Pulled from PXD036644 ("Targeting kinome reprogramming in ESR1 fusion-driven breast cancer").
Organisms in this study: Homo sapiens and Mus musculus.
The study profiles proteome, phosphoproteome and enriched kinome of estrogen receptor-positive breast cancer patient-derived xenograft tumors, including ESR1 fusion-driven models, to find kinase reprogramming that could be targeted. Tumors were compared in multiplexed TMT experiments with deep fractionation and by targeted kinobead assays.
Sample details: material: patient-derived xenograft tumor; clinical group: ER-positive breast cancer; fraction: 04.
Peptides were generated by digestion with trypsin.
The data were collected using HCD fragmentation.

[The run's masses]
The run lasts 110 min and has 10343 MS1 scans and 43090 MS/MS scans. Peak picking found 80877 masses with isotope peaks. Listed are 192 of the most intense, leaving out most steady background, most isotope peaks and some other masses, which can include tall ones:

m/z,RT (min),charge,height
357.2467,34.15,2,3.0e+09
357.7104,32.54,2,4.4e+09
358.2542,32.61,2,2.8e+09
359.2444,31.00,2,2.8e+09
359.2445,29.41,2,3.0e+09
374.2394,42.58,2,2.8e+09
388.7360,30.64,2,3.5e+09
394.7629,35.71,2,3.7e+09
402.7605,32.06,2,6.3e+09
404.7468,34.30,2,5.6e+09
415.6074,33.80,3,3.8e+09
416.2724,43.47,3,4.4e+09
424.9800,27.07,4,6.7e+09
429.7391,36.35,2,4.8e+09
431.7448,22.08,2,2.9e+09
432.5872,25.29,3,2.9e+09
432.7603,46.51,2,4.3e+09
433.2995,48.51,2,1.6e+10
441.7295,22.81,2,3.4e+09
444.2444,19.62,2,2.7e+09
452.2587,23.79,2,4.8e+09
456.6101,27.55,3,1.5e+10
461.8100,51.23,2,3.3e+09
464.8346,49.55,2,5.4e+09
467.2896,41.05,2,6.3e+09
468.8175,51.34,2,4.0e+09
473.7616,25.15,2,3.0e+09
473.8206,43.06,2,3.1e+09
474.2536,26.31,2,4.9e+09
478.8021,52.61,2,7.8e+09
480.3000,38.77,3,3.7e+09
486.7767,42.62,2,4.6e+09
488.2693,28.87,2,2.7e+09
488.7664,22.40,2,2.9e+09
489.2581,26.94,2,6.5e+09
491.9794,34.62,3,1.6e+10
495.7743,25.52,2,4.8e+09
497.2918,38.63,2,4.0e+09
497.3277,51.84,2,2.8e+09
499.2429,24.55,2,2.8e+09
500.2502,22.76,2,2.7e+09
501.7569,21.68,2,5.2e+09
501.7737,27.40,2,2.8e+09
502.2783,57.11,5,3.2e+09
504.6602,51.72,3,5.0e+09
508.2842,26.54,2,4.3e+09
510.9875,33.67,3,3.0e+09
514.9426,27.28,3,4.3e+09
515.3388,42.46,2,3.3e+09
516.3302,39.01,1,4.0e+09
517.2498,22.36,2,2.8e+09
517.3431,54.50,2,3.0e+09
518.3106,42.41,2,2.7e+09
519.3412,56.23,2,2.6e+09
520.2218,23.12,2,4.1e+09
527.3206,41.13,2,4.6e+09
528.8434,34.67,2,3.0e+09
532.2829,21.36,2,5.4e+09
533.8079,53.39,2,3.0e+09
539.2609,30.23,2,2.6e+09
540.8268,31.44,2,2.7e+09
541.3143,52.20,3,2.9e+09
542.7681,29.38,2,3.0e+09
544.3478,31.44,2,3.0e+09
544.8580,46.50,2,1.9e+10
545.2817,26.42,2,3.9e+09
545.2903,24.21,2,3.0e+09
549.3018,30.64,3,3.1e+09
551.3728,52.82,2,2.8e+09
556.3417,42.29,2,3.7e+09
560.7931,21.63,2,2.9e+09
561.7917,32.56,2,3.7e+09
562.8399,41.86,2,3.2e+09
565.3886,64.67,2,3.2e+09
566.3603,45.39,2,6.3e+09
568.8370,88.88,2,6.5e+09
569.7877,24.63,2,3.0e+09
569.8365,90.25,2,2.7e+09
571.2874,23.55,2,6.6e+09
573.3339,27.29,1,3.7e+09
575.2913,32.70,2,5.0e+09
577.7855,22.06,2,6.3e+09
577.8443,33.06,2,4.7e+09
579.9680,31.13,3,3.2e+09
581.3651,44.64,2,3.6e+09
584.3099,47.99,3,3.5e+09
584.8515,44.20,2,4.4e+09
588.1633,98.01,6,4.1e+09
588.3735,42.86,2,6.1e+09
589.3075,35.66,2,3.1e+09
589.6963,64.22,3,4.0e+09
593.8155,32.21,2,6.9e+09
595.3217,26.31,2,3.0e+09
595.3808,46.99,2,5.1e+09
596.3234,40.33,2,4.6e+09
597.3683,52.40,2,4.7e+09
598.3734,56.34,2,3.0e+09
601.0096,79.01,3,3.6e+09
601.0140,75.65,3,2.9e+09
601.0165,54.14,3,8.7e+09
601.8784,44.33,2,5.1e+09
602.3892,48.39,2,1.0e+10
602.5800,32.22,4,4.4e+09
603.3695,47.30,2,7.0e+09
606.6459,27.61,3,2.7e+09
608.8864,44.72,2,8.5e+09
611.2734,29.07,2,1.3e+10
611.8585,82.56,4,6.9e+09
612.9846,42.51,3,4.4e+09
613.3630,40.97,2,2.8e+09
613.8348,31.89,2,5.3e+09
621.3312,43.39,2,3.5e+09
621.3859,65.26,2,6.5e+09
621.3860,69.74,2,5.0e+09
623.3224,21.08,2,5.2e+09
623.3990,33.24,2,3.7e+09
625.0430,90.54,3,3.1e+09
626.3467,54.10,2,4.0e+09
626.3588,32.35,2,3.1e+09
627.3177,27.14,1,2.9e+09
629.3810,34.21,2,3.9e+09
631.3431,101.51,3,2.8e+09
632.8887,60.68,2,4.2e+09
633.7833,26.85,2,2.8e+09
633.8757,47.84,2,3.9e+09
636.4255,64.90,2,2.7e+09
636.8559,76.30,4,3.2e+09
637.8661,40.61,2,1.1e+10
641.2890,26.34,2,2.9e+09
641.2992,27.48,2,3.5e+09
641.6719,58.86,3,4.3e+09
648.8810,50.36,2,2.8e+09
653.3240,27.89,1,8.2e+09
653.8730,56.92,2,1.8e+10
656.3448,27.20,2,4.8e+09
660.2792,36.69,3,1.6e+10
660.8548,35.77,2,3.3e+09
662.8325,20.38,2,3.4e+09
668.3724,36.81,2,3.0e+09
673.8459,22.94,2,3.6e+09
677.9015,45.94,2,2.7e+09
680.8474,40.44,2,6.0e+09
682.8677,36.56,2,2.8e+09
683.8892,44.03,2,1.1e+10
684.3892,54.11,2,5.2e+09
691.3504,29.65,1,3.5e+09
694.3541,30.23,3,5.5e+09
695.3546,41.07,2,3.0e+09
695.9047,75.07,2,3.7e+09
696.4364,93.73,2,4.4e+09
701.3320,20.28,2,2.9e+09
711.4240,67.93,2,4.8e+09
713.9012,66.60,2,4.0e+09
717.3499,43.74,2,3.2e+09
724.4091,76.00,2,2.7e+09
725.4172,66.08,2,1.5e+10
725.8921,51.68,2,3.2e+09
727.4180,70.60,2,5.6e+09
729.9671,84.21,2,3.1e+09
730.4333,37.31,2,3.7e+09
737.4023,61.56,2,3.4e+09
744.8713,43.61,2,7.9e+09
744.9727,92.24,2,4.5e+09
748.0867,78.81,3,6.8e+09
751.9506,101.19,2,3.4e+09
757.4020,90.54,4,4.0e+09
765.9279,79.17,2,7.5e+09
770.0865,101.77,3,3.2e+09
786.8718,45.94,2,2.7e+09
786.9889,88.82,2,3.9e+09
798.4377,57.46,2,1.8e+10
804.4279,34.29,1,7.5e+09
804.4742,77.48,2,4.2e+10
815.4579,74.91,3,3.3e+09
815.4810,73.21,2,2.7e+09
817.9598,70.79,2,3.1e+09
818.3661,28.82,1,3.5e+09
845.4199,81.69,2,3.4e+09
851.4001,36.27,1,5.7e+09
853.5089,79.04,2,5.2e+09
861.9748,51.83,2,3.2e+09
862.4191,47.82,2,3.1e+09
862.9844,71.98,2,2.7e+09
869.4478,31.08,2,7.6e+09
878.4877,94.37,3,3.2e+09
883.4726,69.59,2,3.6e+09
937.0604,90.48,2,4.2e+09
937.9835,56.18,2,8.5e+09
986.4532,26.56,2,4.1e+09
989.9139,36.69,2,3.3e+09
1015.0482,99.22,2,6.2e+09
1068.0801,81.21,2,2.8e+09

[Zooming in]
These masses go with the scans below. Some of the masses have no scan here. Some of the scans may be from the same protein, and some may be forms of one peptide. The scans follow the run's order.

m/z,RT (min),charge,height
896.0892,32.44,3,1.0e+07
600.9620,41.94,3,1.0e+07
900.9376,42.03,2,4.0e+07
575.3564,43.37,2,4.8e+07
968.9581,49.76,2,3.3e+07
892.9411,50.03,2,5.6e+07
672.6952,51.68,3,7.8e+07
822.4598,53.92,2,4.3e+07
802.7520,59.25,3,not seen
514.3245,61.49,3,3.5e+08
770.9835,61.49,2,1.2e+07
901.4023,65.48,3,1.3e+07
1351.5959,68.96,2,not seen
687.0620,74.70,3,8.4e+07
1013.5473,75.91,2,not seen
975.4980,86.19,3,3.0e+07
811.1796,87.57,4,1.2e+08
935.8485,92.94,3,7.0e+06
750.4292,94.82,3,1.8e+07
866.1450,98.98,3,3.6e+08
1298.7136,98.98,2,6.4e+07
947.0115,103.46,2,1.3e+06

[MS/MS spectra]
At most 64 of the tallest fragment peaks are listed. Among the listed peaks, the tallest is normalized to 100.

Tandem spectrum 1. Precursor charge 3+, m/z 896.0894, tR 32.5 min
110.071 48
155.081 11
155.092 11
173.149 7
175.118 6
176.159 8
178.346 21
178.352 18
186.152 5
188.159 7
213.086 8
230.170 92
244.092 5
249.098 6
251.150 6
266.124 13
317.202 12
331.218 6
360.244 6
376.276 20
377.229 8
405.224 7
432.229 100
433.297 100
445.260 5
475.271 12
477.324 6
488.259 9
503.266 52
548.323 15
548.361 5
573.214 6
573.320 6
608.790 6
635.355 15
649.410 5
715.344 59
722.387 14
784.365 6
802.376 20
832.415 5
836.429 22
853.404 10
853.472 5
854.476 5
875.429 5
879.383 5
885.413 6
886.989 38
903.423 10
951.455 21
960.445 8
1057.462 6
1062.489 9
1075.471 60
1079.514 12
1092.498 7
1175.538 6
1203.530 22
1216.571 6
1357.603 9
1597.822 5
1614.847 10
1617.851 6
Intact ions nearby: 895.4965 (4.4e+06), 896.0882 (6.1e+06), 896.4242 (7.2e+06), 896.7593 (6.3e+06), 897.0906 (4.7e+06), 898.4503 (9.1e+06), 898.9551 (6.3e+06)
Putative IDs:
- [+229.1629]-SDAPDSTGDQPGLHQDNSSN[+0.9840]GK[+229.1629] (prob. 0.99)
From: Transcription intermediary factor 1-alpha (TRIM24, O15164, Homo sapiens)
Marked peaks: 432.229: b2, 433.297: y2, 230.170: whole tag, 1075.471: b9, 715.344: b5, 503.266: b3, 110.071: imm(H), 1203.530: b10, 836.429: y6, 951.455: y7, 376.276: y1, 802.376: b6, 548.323: y3, 635.355: y4, 722.387: y5, 266.124: internal-HQ, 1079.514: y8, 475.271: a3, 317.202: b1, 155.081: internal-PG, 903.423: b7, 1062.489: y8-NH3, 1357.603: b12, 960.445: b8, 213.086: internal-PD, 405.224: internal-PGLH, 1092.498: y19 2+, 784.365: b6-H2O, 1216.571: y9, 1057.462: b9-H2O, 608.790: y9 2+, 573.214: internal-PDSTGD, 1175.538: a10, 251.150: internal-LH, 885.413: b7-H2O, 875.429: a7, 244.092: internal-DQ

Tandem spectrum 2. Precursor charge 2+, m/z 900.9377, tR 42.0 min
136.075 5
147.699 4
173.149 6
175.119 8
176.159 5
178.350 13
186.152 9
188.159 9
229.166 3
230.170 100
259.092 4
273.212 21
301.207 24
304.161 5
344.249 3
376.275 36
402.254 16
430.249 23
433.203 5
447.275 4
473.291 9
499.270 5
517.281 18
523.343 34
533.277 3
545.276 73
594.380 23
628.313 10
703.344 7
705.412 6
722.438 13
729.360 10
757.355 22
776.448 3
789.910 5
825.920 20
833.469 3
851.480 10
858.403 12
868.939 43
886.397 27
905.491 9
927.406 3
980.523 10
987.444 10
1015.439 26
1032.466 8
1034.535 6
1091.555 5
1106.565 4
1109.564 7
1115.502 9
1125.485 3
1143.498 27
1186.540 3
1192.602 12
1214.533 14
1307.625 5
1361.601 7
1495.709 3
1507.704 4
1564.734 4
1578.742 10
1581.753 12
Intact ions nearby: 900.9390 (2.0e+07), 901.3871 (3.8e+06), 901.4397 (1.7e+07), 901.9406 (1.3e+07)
Putative IDs:
- [+229.1629]-AEDM[+15.9949]EEEQAFK[+229.1629] (prob. 0.99)
From: Heterogeneous nuclear ribonucleoprotein K (HNRNPK, P61978, Homo sapiens)
Marked peaks: 230.170: whole tag, 545.276: b3, 868.939: p-CH4SO 2+, 376.275: y1, 523.343: y2, 886.397: b6-CH4SO, 1143.498: b8-CH4SO, 1015.439: b7-CH4SO, 301.207: b1, 430.249: b2, 594.380: y3, 757.355: b5-CH4SO, 273.212: a1, 517.281: a3, 402.254: a2, 1214.533: b9-CH4SO, 722.438: y4, 1192.602: y8-CH4SO, 980.523: y6, 851.480: y5, 628.313: b4-CH4SO, 1361.601: b10-CH4SO, 1109.564: y7, 705.412: y4-NH3, 1307.625: y9-CH4SO, 1091.555: y7-H2O, 833.469: y5-H2O

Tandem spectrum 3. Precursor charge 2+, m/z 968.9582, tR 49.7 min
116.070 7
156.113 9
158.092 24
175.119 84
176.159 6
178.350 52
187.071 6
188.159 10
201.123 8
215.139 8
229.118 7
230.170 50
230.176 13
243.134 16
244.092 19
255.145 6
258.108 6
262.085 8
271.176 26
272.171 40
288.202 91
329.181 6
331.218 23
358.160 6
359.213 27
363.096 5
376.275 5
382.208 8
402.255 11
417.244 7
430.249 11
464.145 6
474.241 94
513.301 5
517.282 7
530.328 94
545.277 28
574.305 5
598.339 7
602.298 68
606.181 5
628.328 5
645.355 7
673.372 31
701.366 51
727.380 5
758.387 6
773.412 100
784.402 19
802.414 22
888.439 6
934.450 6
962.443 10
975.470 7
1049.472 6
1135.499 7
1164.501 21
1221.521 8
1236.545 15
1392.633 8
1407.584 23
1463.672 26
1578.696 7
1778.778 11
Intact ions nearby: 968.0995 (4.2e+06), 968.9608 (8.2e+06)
Putative IDs:
- [+229.1629]-EDAGVTC[+57.0215]SDGADLELR (prob. 0.99)
From: Scavenger receptor cysteine-rich type 1 protein M130 (Cd163, Q2VLH6, Mus musculus)
Marked peaks: 773.412: y7, 530.328: y4, 474.241: b2, 288.202: y2, 175.119: y1, 602.298: b4, 701.366: b5, 230.170: whole tag, 673.372: a5, 545.277: b3, 359.213: b1, 1463.672: y14, 271.176: y2-NH3, 158.092: y1-NH3, 1407.584: b12, 331.218: a1, 802.414: b6, 1164.501: b9, 244.092: internal-DAG, 784.402: b6-H2O, 243.134: internal-LE, 1236.545: y11, 962.443: b7, 201.123: internal-VT, 1392.633: y13, 215.139: internal-LE-CO, 1221.521: b10, 262.085: internal-TC[+57.0215], 975.470: y9, 517.282: a3, 417.244: y3, 645.355: y5, 1135.499: y10, 229.118: internal-DL, 1578.696: y15, 358.160: internal-DLE, 888.439: y8, 187.071: internal-DA, 934.450: a7, 1049.472: b8, 464.145: internal-TC[+57.0215]SD, 329.181: internal-AGVT, 574.305: a4, 363.096: internal-C[+57.0215]SD, 513.301: y4-NH3, 628.328: y5-NH3

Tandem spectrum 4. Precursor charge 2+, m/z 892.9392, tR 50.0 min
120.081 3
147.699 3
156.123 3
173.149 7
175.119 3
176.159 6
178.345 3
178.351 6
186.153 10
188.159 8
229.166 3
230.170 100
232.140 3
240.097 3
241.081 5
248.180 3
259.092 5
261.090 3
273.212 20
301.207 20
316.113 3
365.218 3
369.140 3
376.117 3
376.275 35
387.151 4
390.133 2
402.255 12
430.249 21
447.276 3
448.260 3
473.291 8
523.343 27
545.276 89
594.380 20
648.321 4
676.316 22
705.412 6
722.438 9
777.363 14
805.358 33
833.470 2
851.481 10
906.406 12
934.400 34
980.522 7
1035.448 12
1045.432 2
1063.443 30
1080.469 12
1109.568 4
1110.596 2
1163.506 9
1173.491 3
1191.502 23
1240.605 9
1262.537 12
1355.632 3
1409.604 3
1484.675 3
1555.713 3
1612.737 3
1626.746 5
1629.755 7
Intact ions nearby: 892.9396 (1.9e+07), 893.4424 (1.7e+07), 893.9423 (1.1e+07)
Against scan 2, the neutral mass is about 16.00 Da lighter. Shared peaks include that scan's b3, y1, y2, y3, y4, y5, y6 and y7.
Putative IDs:
- [+229.1629]-AEDMEEEQAFK[+229.1629] (prob. 0.99)
From: Heterogeneous nuclear ribonucleoprotein K (HNRNPK, P61978, Homo sapiens)
Marked peaks: 230.170: whole tag, 545.276: b3, 376.275: y1, 934.400: b6, 805.358: b5, 1063.443: b7, 523.343: y2, 1191.502: b8, 676.316: b4, 430.249: b2, 301.207: b1, 594.380: y3, 273.212: a1, 777.363: a5, 906.406: a6, 1035.448: a7, 402.255: a2, 1262.537: b9, 851.481: y5, 1163.506: a8, 722.438: y4, 1240.605: y8, 980.522: y6, 705.412: y4-NH3, 241.081: internal-EE-H2O, 259.092: internal-EE, 1109.568: y7, 648.321: a4, 387.151: internal-EEQ, 1409.604: b10, 261.090: internal-ME, 1484.675: y10, 369.140: internal-EEQ-H2O, 120.081: imm(F), 1173.491: b8-H2O, 1355.632: y9, 376.117: internal-EDM, 833.470: y5-H2O, 1045.432: b7-H2O, 390.133: internal-MEE

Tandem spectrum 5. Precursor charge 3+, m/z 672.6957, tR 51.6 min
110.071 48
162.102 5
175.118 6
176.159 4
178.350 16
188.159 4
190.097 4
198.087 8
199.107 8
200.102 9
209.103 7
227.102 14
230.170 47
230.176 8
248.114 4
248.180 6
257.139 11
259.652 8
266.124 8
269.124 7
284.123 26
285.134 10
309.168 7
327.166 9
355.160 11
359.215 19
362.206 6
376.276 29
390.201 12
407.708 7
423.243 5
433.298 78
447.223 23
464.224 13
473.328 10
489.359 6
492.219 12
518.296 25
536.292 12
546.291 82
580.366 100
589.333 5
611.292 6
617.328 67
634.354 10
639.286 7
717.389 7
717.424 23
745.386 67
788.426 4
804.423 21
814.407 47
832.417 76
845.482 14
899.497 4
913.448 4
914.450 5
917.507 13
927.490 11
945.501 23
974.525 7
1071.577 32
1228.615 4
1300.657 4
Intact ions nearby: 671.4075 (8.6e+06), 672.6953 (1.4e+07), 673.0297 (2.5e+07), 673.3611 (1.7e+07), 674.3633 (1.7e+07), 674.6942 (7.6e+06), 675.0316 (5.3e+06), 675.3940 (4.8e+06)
Putative IDs:
- [+229.1629]-C[+57.0215]GVAQSIPEGAHFGK[+229.1629] (prob. 0.99)
From: Scavenger receptor cysteine-rich type 1 protein M130 (Cd163, Q2VLH6, Mus musculus)
Marked peaks: 580.366: y3, 546.291: b3, 433.298: y2, 832.417: b6, 745.386: b5, 617.328: b4, 110.071: imm(H), 230.170: whole tag, 814.407: b6-H2O, 1071.577: y8, 376.276: y1, 284.123: internal-PEG, 518.296: a3, 447.223: b2, 717.424: y4, 945.501: b7, 804.423: a6, 359.215: y4 2+, 845.482: y6, 227.102: internal-PE, 917.507: a7, 492.219: internal-PEGAH, 390.201: b1, 536.292: y8 2+, 927.490: b7-H2O, 257.139: internal-HF-CO, 355.160: internal-PEGA, 285.134: internal-HF, 200.102: internal-AQ, 266.124: internal-GAH, 199.107: internal-PE-CO, 974.525: y7, 639.286: internal-PEGAHF, 209.103: internal-AH, 717.389: a5, 362.206: a1, 589.333: a4, 423.243: y6 2+, 1228.615: b10

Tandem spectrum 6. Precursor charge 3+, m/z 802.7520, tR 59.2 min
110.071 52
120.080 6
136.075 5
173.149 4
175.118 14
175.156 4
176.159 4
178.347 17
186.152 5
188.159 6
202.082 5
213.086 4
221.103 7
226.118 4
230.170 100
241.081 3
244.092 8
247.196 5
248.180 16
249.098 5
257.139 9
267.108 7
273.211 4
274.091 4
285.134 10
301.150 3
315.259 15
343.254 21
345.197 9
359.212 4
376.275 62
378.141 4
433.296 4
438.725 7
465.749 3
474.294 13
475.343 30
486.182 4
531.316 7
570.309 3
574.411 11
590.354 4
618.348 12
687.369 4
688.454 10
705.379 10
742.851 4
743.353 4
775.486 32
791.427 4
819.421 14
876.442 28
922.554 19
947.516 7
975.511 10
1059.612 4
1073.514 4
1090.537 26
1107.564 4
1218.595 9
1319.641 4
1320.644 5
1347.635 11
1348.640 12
Putative IDs:
- [+229.1629]-IMGSSNGVDQEHFSNVVK[+229.1629] (prob. 0.99)
From: Tropomodulin-3 (TMOD3, Q9NYL9, Homo sapiens)
Marked peaks: 230.170: whole tag, 376.275: y1, 110.071: imm(H), 775.486: y5, 475.343: y2, 876.442: b7, 1090.537: b9, 343.254: b1, 922.554: y6, 315.259: a1, 819.421: b6, 474.294: b2, 1348.640: b11 isotope, 618.348: b4, 1347.635: b11, 574.411: y3, 285.134: internal-HF, 975.511: b8, 688.454: y4, 705.379: b5, 257.139: internal-HF-CO, 1218.595: b10, 244.092: internal-DQ, 531.316: b3, 947.516: a8, 267.108: internal-EH, 120.080: imm(F), 249.098: internal-EH-H2O, 1320.644: a11 isotope, 202.082: internal-SN, 743.353: b12 2+ isotope, 1059.612: y7, 1073.514: b9-NH3, 1319.641: a11, 742.851: b12 2+, 791.427: a6, 590.354: a4, 687.369: b5-H2O, 301.150: internal-SNV

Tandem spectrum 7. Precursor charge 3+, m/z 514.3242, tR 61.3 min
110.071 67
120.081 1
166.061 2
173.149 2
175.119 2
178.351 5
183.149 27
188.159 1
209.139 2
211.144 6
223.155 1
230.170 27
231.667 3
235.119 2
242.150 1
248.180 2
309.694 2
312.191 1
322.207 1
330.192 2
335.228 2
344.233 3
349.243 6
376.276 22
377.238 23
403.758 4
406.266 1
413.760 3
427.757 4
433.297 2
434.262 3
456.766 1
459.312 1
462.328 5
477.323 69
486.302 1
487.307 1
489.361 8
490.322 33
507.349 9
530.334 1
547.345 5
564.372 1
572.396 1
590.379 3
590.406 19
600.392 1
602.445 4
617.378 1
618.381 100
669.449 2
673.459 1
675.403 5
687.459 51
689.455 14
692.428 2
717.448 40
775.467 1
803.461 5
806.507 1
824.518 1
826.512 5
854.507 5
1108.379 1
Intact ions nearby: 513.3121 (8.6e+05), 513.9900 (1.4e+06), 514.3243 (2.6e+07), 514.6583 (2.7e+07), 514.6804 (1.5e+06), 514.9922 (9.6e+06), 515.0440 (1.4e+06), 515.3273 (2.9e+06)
Putative IDs:
- [+229.1629]-FIQVHPITK[+229.1629] (prob. 0.99)
From: RNA-binding protein 12 (RBM12, Q9NTZ6, Homo sapiens)
Marked peaks: 618.381: b3, 477.323: y2, 110.071: imm(H), 687.459: y4, 717.448: b4, 490.322: b2, 183.149: internal-PI-CO, 230.170: whole tag, 377.238: b1, 376.276: y1, 590.406: y3, 689.455: a4, 349.243: a1, 211.144: internal-PI, 854.507: b5, 462.328: a2, 826.512: a5, 403.758: y5-H2O 2+, 427.757: b5 2+, 344.233: y4 2+, 235.119: internal-HP, 669.449: y4-H2O, 335.228: y4-H2O 2+, 312.191: internal-PIT, 242.150: internal-IQ, 572.396: y3-H2O, 459.312: y2-H2O, 120.081: imm(F), 806.507: y5-H2O, 824.518: y5
Likely also present: [+229.1629]-GFLQQHILK[+229.1629], charge 3, m/z 514.66; its peaks: 434.262: b2, 489.361: y2, 547.345: b3, 602.445: y3, 675.403: b4, 803.461: b5

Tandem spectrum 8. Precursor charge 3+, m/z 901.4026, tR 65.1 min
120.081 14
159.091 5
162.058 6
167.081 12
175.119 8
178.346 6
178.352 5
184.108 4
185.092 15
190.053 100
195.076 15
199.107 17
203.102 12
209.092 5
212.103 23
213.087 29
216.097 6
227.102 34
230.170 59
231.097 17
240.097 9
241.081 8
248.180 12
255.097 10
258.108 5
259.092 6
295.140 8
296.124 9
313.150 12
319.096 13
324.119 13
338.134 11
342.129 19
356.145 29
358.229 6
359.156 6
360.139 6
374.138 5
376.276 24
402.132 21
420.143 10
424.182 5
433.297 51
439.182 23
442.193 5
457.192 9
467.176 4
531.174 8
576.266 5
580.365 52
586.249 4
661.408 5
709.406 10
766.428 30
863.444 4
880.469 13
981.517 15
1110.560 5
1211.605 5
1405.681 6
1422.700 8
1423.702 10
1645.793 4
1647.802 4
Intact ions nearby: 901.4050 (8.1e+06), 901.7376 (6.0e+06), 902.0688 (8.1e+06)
Putative IDs:
- [+42.0106]-M[+15.9949]ETEQPEETFPNTETNGEFGK[+229.1629] (prob. 0.99)
From: Heterogeneous nuclear ribonucleoprotein K (HNRNPK, P61978, Homo sapiens)
Marked peaks: 190.053: b1, 230.170: whole tag, 580.365: y3, 433.297: y2, 227.102: internal-PE, 766.428: y5, 213.087: internal-ET-H2O, 356.145: b3-CH4SO, 376.276: y1, 212.103: internal-PN, 402.132: b3-H2O, 342.129: internal-ETE-H2O, 231.097: internal-ET, 199.107: internal-PE-CO, 981.517: y7, 120.081: imm(F), 319.096: b2, 880.469: y6, 313.150: internal-PNT, 203.102: internal-ET-CO, 255.097: b2-CH4SO, 1423.702: y11 isotope, 420.143: b3, 709.406: y4, 457.192: internal-PEET, 240.097: internal-EQ-H2O, 531.174: b4-H2O, 295.140: internal-PNT-H2O, 241.081: internal-EE-H2O, 1422.700: y11, 216.097: internal-NT, 1405.681: y11-NH3, 162.058: a1, 360.139: internal-ETE, 359.156: internal-TEQ, 259.092: internal-EE, 258.108: internal-EQ, 1110.560: y8, 209.092: internal-PE-H2O, 442.193: internal-PNTE, 1211.605: y9, 184.108: internal-PN-CO, 863.444: y6-NH3

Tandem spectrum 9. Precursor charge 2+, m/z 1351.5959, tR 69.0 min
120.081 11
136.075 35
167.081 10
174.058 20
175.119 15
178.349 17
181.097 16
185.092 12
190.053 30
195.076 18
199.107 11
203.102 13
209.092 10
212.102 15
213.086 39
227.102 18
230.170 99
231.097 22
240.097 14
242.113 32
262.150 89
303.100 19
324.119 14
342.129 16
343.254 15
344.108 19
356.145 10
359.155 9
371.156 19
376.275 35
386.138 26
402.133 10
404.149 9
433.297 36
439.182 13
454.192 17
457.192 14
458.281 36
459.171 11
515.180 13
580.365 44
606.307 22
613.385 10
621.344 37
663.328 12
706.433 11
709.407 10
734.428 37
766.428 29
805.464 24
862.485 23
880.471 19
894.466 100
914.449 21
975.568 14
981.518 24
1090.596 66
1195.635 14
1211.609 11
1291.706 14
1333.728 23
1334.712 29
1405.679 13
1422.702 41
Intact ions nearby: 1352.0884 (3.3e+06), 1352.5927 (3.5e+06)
The same neutral mass as scan 8, at another charge, but 4 min later. A modification may sit on another residue here, which would move the fragments between the two sites. Shared peaks include that scan's y2, y3, y4, y5, y6, y7, y9 and y11.
Putative IDs:
- [+42.0106]-METEQP[+15.9949]EETFPNTETNGEFGK[+229.1629] (prob. 0.80)
- [+42.0106]-M[+15.9949]ETEQPEETFPNTETNGEFGK[+229.1629] (prob. 0.20)
From: Heterogeneous nuclear ribonucleoprotein K (HNRNPK, P61978, Homo sapiens)
Marked peaks for the first candidate: 230.170: whole tag, 580.365: y3, 1422.702: y11, 433.297: y2, 376.275: y1, 766.428: y5, 386.138: b3-H2O, 981.518: y7, 174.058: b1, 303.100: b2, 880.471: y6, 371.156: internal-EQP[+15.9949], 1405.679: y11-NH3, 515.180: b4-H2O, 663.328: y10 2+, 120.081: imm(F), 1211.609: y9, 709.407: y4, 404.149: b3, 359.155: internal-TEQ

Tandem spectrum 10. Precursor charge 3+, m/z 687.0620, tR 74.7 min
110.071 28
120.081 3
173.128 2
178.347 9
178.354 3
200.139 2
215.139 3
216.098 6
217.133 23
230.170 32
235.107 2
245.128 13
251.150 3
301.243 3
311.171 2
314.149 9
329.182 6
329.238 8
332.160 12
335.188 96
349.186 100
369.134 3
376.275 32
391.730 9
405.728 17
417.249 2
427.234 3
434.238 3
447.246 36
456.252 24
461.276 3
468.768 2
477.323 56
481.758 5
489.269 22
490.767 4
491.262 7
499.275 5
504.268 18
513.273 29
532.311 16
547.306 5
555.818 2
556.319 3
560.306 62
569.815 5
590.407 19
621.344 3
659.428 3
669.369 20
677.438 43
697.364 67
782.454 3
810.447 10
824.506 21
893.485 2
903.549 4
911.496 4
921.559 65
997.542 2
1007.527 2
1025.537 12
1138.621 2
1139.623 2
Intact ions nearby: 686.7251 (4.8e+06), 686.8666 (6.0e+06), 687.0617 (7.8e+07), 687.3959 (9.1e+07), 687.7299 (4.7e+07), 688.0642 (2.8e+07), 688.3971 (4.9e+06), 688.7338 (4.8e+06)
Putative IDs:
- [+229.1629]-VC[+57.0215]AHITNIPFSITK[+229.1629] (prob. 0.99)
From: RNA-binding protein 12 (RBM12, Q9NTZ6, Homo sapiens)
Marked peaks: 349.186: b4 2+, 697.364: b4, 921.559: y6, 560.306: b3, 477.323: y2, 677.438: y4, 447.246: b6-H2O 2+, 230.170: whole tag, 376.275: y1, 513.273: b7 2+, 110.071: imm(H), 456.252: b6 2+, 217.133: internal-PF-CO, 489.269: b2, 824.506: y5, 669.369: a4, 590.407: y3, 504.268: b7-H2O 2+, 405.728: b5 2+, 532.311: a3, 245.128: internal-PF, 332.160: internal-PFS, 1025.537: b7, 810.447: b5, 314.149: internal-PFS-H2O, 329.238: b1, 216.098: internal-TN, 329.182: internal-ITN, 569.815: b8 2+, 903.549: y6-H2O, 911.496: b6, 120.081: imm(F), 215.139: internal-IT, 782.454: a5, 301.243: a1, 251.150: internal-HI, 369.134: internal-C[+57.0215]AH, 659.428: y4-H2O, 997.542: a7, 235.107: internal-FS, 893.485: b6-H2O, 311.171: internal-ITN-H2O, 1139.623: b8 isotope, 1007.527: b7-H2O, 1138.621: b8

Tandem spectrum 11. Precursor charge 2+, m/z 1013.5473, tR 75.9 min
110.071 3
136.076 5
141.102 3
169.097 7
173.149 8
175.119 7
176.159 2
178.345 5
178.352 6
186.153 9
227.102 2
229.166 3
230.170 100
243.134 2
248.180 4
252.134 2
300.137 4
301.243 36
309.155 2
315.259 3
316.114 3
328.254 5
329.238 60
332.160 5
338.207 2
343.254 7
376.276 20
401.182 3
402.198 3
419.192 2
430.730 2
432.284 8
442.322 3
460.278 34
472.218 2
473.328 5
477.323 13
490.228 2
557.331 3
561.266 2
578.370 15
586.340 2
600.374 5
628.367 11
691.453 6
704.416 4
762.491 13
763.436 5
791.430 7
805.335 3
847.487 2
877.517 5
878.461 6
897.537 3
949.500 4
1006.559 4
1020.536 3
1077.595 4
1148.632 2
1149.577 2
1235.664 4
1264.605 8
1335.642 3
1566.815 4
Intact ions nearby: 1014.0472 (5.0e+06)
Putative IDs:
- [+229.1629]-VMPAYSAAEDALTTK[+229.1629] (prob. 0.99)
From: Ketimine reductase mu-crystallin (CRYM, Q14894, Homo sapiens)
Marked peaks: 230.170: whole tag, 329.238: b1, 301.243: a1, 460.278: b2, 376.276: y1, 578.370: y3, 477.323: y2, 762.491: y5, 628.367: b4, 432.284: a2, 1264.605: b10, 169.097: internal-PA, 791.430: b5, 691.453: y4, 878.461: b6, 600.374: a4, 877.517: y6, 763.436: a5, 332.160: internal-PAY, 136.076: imm(Y), 300.137: internal-MPA, 1235.664: y10, 1077.595: y8, 949.500: b7, 1006.559: y7, 1566.815: y13, 1335.642: b11, 557.331: b3, 1020.536: b8, 316.114: internal-AED, 141.102: internal-PA-CO, 1148.632: y9, 490.228: internal-PAYSA, 419.192: internal-PAYS, 1149.577: b9, 561.266: internal-PAYSAA

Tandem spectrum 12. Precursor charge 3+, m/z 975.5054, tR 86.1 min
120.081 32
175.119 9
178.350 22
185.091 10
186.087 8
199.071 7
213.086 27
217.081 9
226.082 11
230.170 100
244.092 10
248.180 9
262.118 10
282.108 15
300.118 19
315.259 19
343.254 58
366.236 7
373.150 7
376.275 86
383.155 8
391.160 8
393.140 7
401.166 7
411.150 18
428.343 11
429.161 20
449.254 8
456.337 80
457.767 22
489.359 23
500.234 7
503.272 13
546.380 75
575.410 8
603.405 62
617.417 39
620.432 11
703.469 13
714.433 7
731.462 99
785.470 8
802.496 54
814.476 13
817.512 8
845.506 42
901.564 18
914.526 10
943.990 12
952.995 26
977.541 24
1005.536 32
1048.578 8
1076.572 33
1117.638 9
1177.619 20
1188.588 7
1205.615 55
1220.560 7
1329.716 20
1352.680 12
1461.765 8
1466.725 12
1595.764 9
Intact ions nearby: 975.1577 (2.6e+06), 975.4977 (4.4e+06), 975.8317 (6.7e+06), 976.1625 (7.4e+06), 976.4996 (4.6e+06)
Putative IDs:
- [+229.1629]-LIFQNC[+57.0215]AEFNEPDSEVANAGIK[+229.1629] (prob. 0.90)
From: Transcription intermediary factor 1-alpha (TRIM24, O15164, Homo sapiens)
Marked peaks: 230.170: whole tag, 731.462: b4, 376.275: y1, 456.337: b2, 546.380: y3, 603.405: b3, 343.254: b1, 1205.615: b8, 802.496: y6, 845.506: b5, 617.417: y4, 1076.572: b7, 1005.536: b6, 120.081: imm(F), 213.086: internal-PD, 977.541: a6, 489.359: y2, 1177.619: a8, 1329.716: y11, 429.161: internal-EPDS, 315.259: a1, 300.118: internal-PDS, 901.564: y7, 282.108: internal-PDS-H2O, 703.469: a4, 1466.725: b10, 1352.680: b9, 428.343: a2, 226.082: internal-NE-H2O, 244.092: internal-NE, 262.118: internal-FN, 185.091: internal-PD-CO, 1117.638: y9, 217.081: internal-SE, 1595.764: b11, 575.410: a3, 1048.578: a7, 785.470: y6-NH3, 391.160: internal-EFN, 817.512: a5, 186.087: internal-AN, 1188.588: b8-NH3, 714.433: b4-NH3, 373.150: internal-EFN-H2O, 366.236: y5 2+, 199.071: internal-SE-H2O

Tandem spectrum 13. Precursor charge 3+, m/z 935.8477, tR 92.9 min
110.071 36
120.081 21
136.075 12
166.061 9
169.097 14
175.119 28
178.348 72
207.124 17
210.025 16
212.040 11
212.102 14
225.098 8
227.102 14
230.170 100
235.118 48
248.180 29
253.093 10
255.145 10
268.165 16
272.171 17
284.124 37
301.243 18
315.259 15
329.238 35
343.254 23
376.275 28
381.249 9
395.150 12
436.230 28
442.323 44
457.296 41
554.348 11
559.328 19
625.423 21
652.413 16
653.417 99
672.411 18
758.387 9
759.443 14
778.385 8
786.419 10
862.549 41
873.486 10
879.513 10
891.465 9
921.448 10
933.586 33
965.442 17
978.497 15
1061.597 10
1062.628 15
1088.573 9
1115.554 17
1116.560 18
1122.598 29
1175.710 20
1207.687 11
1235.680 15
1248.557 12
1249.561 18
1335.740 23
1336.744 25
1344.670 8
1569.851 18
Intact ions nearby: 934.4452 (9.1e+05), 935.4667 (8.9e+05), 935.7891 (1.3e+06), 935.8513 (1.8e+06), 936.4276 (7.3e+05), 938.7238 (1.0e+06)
Putative IDs:
- [+229.1629]-LSELSNSQQSVQTLSLWLIHHR (prob. 0.90)
From: Regulation of nuclear pre-mRNA domain-containing protein 1B (RPRD1B, Q9NQG5, Homo sapiens) (or a close relative)
Marked peaks: 230.170: whole tag, 110.071: imm(H), 175.119: y1, 343.254: b1, 559.328: b3, 672.411: b4, 315.259: a1, 759.443: b5, 1061.597: y8, 873.486: b6, 1088.573: b8
Likely also present: [+229.1629]-VLPNPEGEGLPHC[+57.0215]LEAPLPAVLPR, charge 3, m/z 935.51; its peaks: 272.171: y2, 442.323: b2, 652.413: y6, 653.417: b4, 862.549: y8, 879.513: b6, 933.586: y9, 1062.628: y10, 1122.598: b9, 1175.710: y11, 1235.680: b10, 1335.740: y12, 1569.851: y14

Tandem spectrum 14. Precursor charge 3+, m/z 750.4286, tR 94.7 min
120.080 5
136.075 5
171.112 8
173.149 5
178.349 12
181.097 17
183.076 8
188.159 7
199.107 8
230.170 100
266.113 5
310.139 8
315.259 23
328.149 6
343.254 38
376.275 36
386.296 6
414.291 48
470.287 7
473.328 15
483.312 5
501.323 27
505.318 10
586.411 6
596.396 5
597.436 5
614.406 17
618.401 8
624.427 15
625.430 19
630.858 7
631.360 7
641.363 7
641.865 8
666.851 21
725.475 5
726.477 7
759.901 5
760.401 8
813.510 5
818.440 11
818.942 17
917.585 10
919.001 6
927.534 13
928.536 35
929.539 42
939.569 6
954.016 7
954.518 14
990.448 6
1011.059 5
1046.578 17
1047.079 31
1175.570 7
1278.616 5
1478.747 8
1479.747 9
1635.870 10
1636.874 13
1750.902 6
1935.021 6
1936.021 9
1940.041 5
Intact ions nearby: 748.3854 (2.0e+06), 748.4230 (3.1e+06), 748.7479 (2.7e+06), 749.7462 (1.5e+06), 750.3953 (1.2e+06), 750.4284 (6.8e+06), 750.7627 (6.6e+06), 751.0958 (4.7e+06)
Putative IDs:
- [+229.1629]-IASLPQEVQDVSLLEK[+229.1629], carrying a sodium ion in place of a proton (+21.982 Da) at an undetermined site (prob. 0.90)
From: Regulation of nuclear pre-mRNA domain-containing protein 1B (RPRD1B, Q9NQG5, Homo sapiens)
Marked peaks: 230.170: whole tag, 414.291: b2, 343.254: b1, 376.275: y1, 501.323: b3, 315.259: a1, 614.406: b4, 818.942: y12 2+ isotope, 473.328: a3, 954.518: y15 2+ isotope, 1636.874: y12 isotope, 818.440: y12 2+, 917.585: y6, 505.318: y2, 1635.870: y12, 618.401: y3, 641.865: y9 2+ isotope, 954.016: y15 2+, 641.363: y9 2+, 386.296: a2, 586.411: a4, 483.312: b3-H2O, 596.396: b4-H2O

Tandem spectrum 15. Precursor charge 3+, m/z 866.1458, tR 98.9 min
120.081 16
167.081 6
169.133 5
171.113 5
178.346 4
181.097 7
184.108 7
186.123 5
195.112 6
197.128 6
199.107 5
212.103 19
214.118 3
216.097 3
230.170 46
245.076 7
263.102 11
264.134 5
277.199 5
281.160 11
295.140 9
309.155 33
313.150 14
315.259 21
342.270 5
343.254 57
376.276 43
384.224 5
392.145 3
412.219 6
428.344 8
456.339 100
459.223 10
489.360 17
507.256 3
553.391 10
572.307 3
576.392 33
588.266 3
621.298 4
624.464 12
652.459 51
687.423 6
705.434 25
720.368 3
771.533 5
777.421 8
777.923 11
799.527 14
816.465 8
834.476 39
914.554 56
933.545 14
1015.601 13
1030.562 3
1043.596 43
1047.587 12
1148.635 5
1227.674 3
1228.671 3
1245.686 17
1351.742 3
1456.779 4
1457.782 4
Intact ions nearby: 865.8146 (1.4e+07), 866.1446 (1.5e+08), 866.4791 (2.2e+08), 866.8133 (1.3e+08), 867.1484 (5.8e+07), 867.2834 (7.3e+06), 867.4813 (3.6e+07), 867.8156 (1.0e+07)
Putative IDs:
- [+229.1629]-ILPVFDEPPNPTNVEESLK[+229.1629] (prob. 0.99)
From: Tropomodulin-3 (TMOD3, Q9NYL9, Homo sapiens)
Marked peaks: 456.339: b2, 343.254: b1, 914.554: b6, 652.459: b4, 230.170: whole tag, 1043.596: b7, 376.276: y1, 834.476: y5, 576.392: y3, 309.155: internal-PPN, 705.434: y4, 315.259: a1, 212.103: internal-PN, 489.360: y2, 1245.686: y9, 120.081: imm(F), 313.150: internal-NPT, 933.545: y6, 799.527: b5, 1015.601: a7, 1047.587: y7, 624.464: a4, 777.923: y12 2+ isotope, 263.102: internal-FD, 459.223: internal-PVFD, 553.391: b3, 295.140: internal-NPT-H2O, 777.421: y12 2+, 428.344: a2, 816.465: y5-H2O, 245.076: internal-DE, 181.097: internal-PT-H2O, 184.108: internal-PN-CO, 687.423: y4-H2O, 412.219: internal-PTNV, 197.128: internal-PV, 195.112: internal-PP, 199.107: internal-PT, 169.133: internal-PV-CO, 171.113: internal-PT-CO, 771.533: a5, 186.123: internal-NV-CO, 1148.635: y8, 1457.782: y11 isotope, 621.298: internal-PPNPTN, 1456.779: y11, 1228.671: y9-NH3, 1351.742: b10, 216.097: internal-TN, 588.266: internal-PVFDE, 392.145: internal-FDE, 1030.562: y7-NH3, 1227.674: y9-H2O, 507.256: internal-PPNPT, 214.118: internal-NV

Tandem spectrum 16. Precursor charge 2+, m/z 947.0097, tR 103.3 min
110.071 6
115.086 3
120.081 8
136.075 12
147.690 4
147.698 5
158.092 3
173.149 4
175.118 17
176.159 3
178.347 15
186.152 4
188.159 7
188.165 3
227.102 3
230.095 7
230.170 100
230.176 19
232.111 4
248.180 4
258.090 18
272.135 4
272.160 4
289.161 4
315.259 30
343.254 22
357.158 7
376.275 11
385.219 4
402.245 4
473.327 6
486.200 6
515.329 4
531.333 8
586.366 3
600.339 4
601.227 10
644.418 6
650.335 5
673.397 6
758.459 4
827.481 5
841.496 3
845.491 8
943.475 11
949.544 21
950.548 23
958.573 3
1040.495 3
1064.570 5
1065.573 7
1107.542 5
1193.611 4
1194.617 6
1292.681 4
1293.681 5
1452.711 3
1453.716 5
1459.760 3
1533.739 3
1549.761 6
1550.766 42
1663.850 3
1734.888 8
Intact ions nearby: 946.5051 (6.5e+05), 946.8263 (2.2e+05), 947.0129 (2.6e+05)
Putative IDs: unassigned

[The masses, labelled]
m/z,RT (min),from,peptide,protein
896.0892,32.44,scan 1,[+229.1629]-SDAPDSTGDQPGLHQDNSSN[+0.9840]GK[+229.1629],TRIM24
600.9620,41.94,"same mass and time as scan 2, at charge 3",[+229.1629]-AEDM[+15.9949]EEEQAFK[+229.1629],HNRNPK
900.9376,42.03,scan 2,[+229.1629]-AEDM[+15.9949]EEEQAFK[+229.1629],HNRNPK
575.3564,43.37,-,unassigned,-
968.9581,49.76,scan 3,[+229.1629]-EDAGVTC[+57.0215]SDGADLELR,Cd163
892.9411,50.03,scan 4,[+229.1629]-AEDMEEEQAFK[+229.1629],HNRNPK
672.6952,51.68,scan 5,[+229.1629]-C[+57.0215]GVAQSIPEGAHFGK[+229.1629],Cd163
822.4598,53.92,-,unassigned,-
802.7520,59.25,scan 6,[+229.1629]-IMGSSNGVDQEHFSNVVK[+229.1629],TMOD3
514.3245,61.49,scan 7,[+229.1629]-FIQVHPITK[+229.1629],RBM12
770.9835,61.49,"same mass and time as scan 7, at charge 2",[+229.1629]-FIQVHPITK[+229.1629],RBM12
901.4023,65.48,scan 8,[+42.0106]-M[+15.9949]ETEQPEETFPNTETNGEFGK[+229.1629],HNRNPK
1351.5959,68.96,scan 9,[+42.0106]-METEQP[+15.9949]EETFPNTETNGEFGK[+229.1629] (site uncertain),HNRNPK
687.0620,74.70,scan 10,[+229.1629]-VC[+57.0215]AHITNIPFSITK[+229.1629],RBM12
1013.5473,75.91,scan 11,[+229.1629]-VMPAYSAAEDALTTK[+229.1629],CRYM
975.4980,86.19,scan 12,[+229.1629]-LIFQNC[+57.0215]AEFNEPDSEVANAGIK[+229.1629],TRIM24
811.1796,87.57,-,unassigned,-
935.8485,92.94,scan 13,[+229.1629]-LSELSNSQQSVQTLSLWLIHHR,RPRD1B (or a close relative)
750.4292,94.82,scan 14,[+229.1629]-IASLPQEVQDVSLLEK[+229.1629] with a sodium ion in place of a proton (+21.982 Da); the site is not settled,RPRD1B
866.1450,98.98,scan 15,[+229.1629]-ILPVFDEPPNPTNVEESLK[+229.1629],TMOD3
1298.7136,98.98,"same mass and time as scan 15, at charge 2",[+229.1629]-ILPVFDEPPNPTNVEESLK[+229.1629],TMOD3
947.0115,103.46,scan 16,unassigned,-

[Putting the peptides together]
- Scans 1 and 12: 2 peptides of Transcription intermediary factor 1-alpha (TRIM24, O15164, Homo sapiens). These scans cover residues 780-801 and 971-992 of its 1050 residues.
- Scans 2, 4, 8 and 9: 2 peptides of Heterogeneous nuclear ribonucleoprotein K (HNRNPK, P61978, Homo sapiens). These scans cover residues 1-21 and 24-34 of its 463 residues.
- Scans 3 and 5: 2 peptides of Scavenger receptor cysteine-rich type 1 protein M130 (Cd163, Q2VLH6, Mus musculus). These scans cover residues 358-373 and 625-639 of its 1121 residues.
- Scans 6 and 15: 2 peptides of Tropomodulin-3 (TMOD3, Q9NYL9, Homo sapiens). These scans cover residues 152-169 and 173-191 of its 352 residues.
- Scans 7 and 10: 2 peptides of RNA-binding protein 12 (RBM12, Q9NTZ6, Homo sapiens). These scans cover residues 499-507 and 544-557 of its 932 residues.
- Scans 13 and 14: 2 peptides of Regulation of nuclear pre-mRNA domain-containing protein 1B (RPRD1B, Q9NQG5, Homo sapiens). These scans cover residues 13-34 and 201-216 of its 326 residues. 1 of the peptides could also come from a close relative.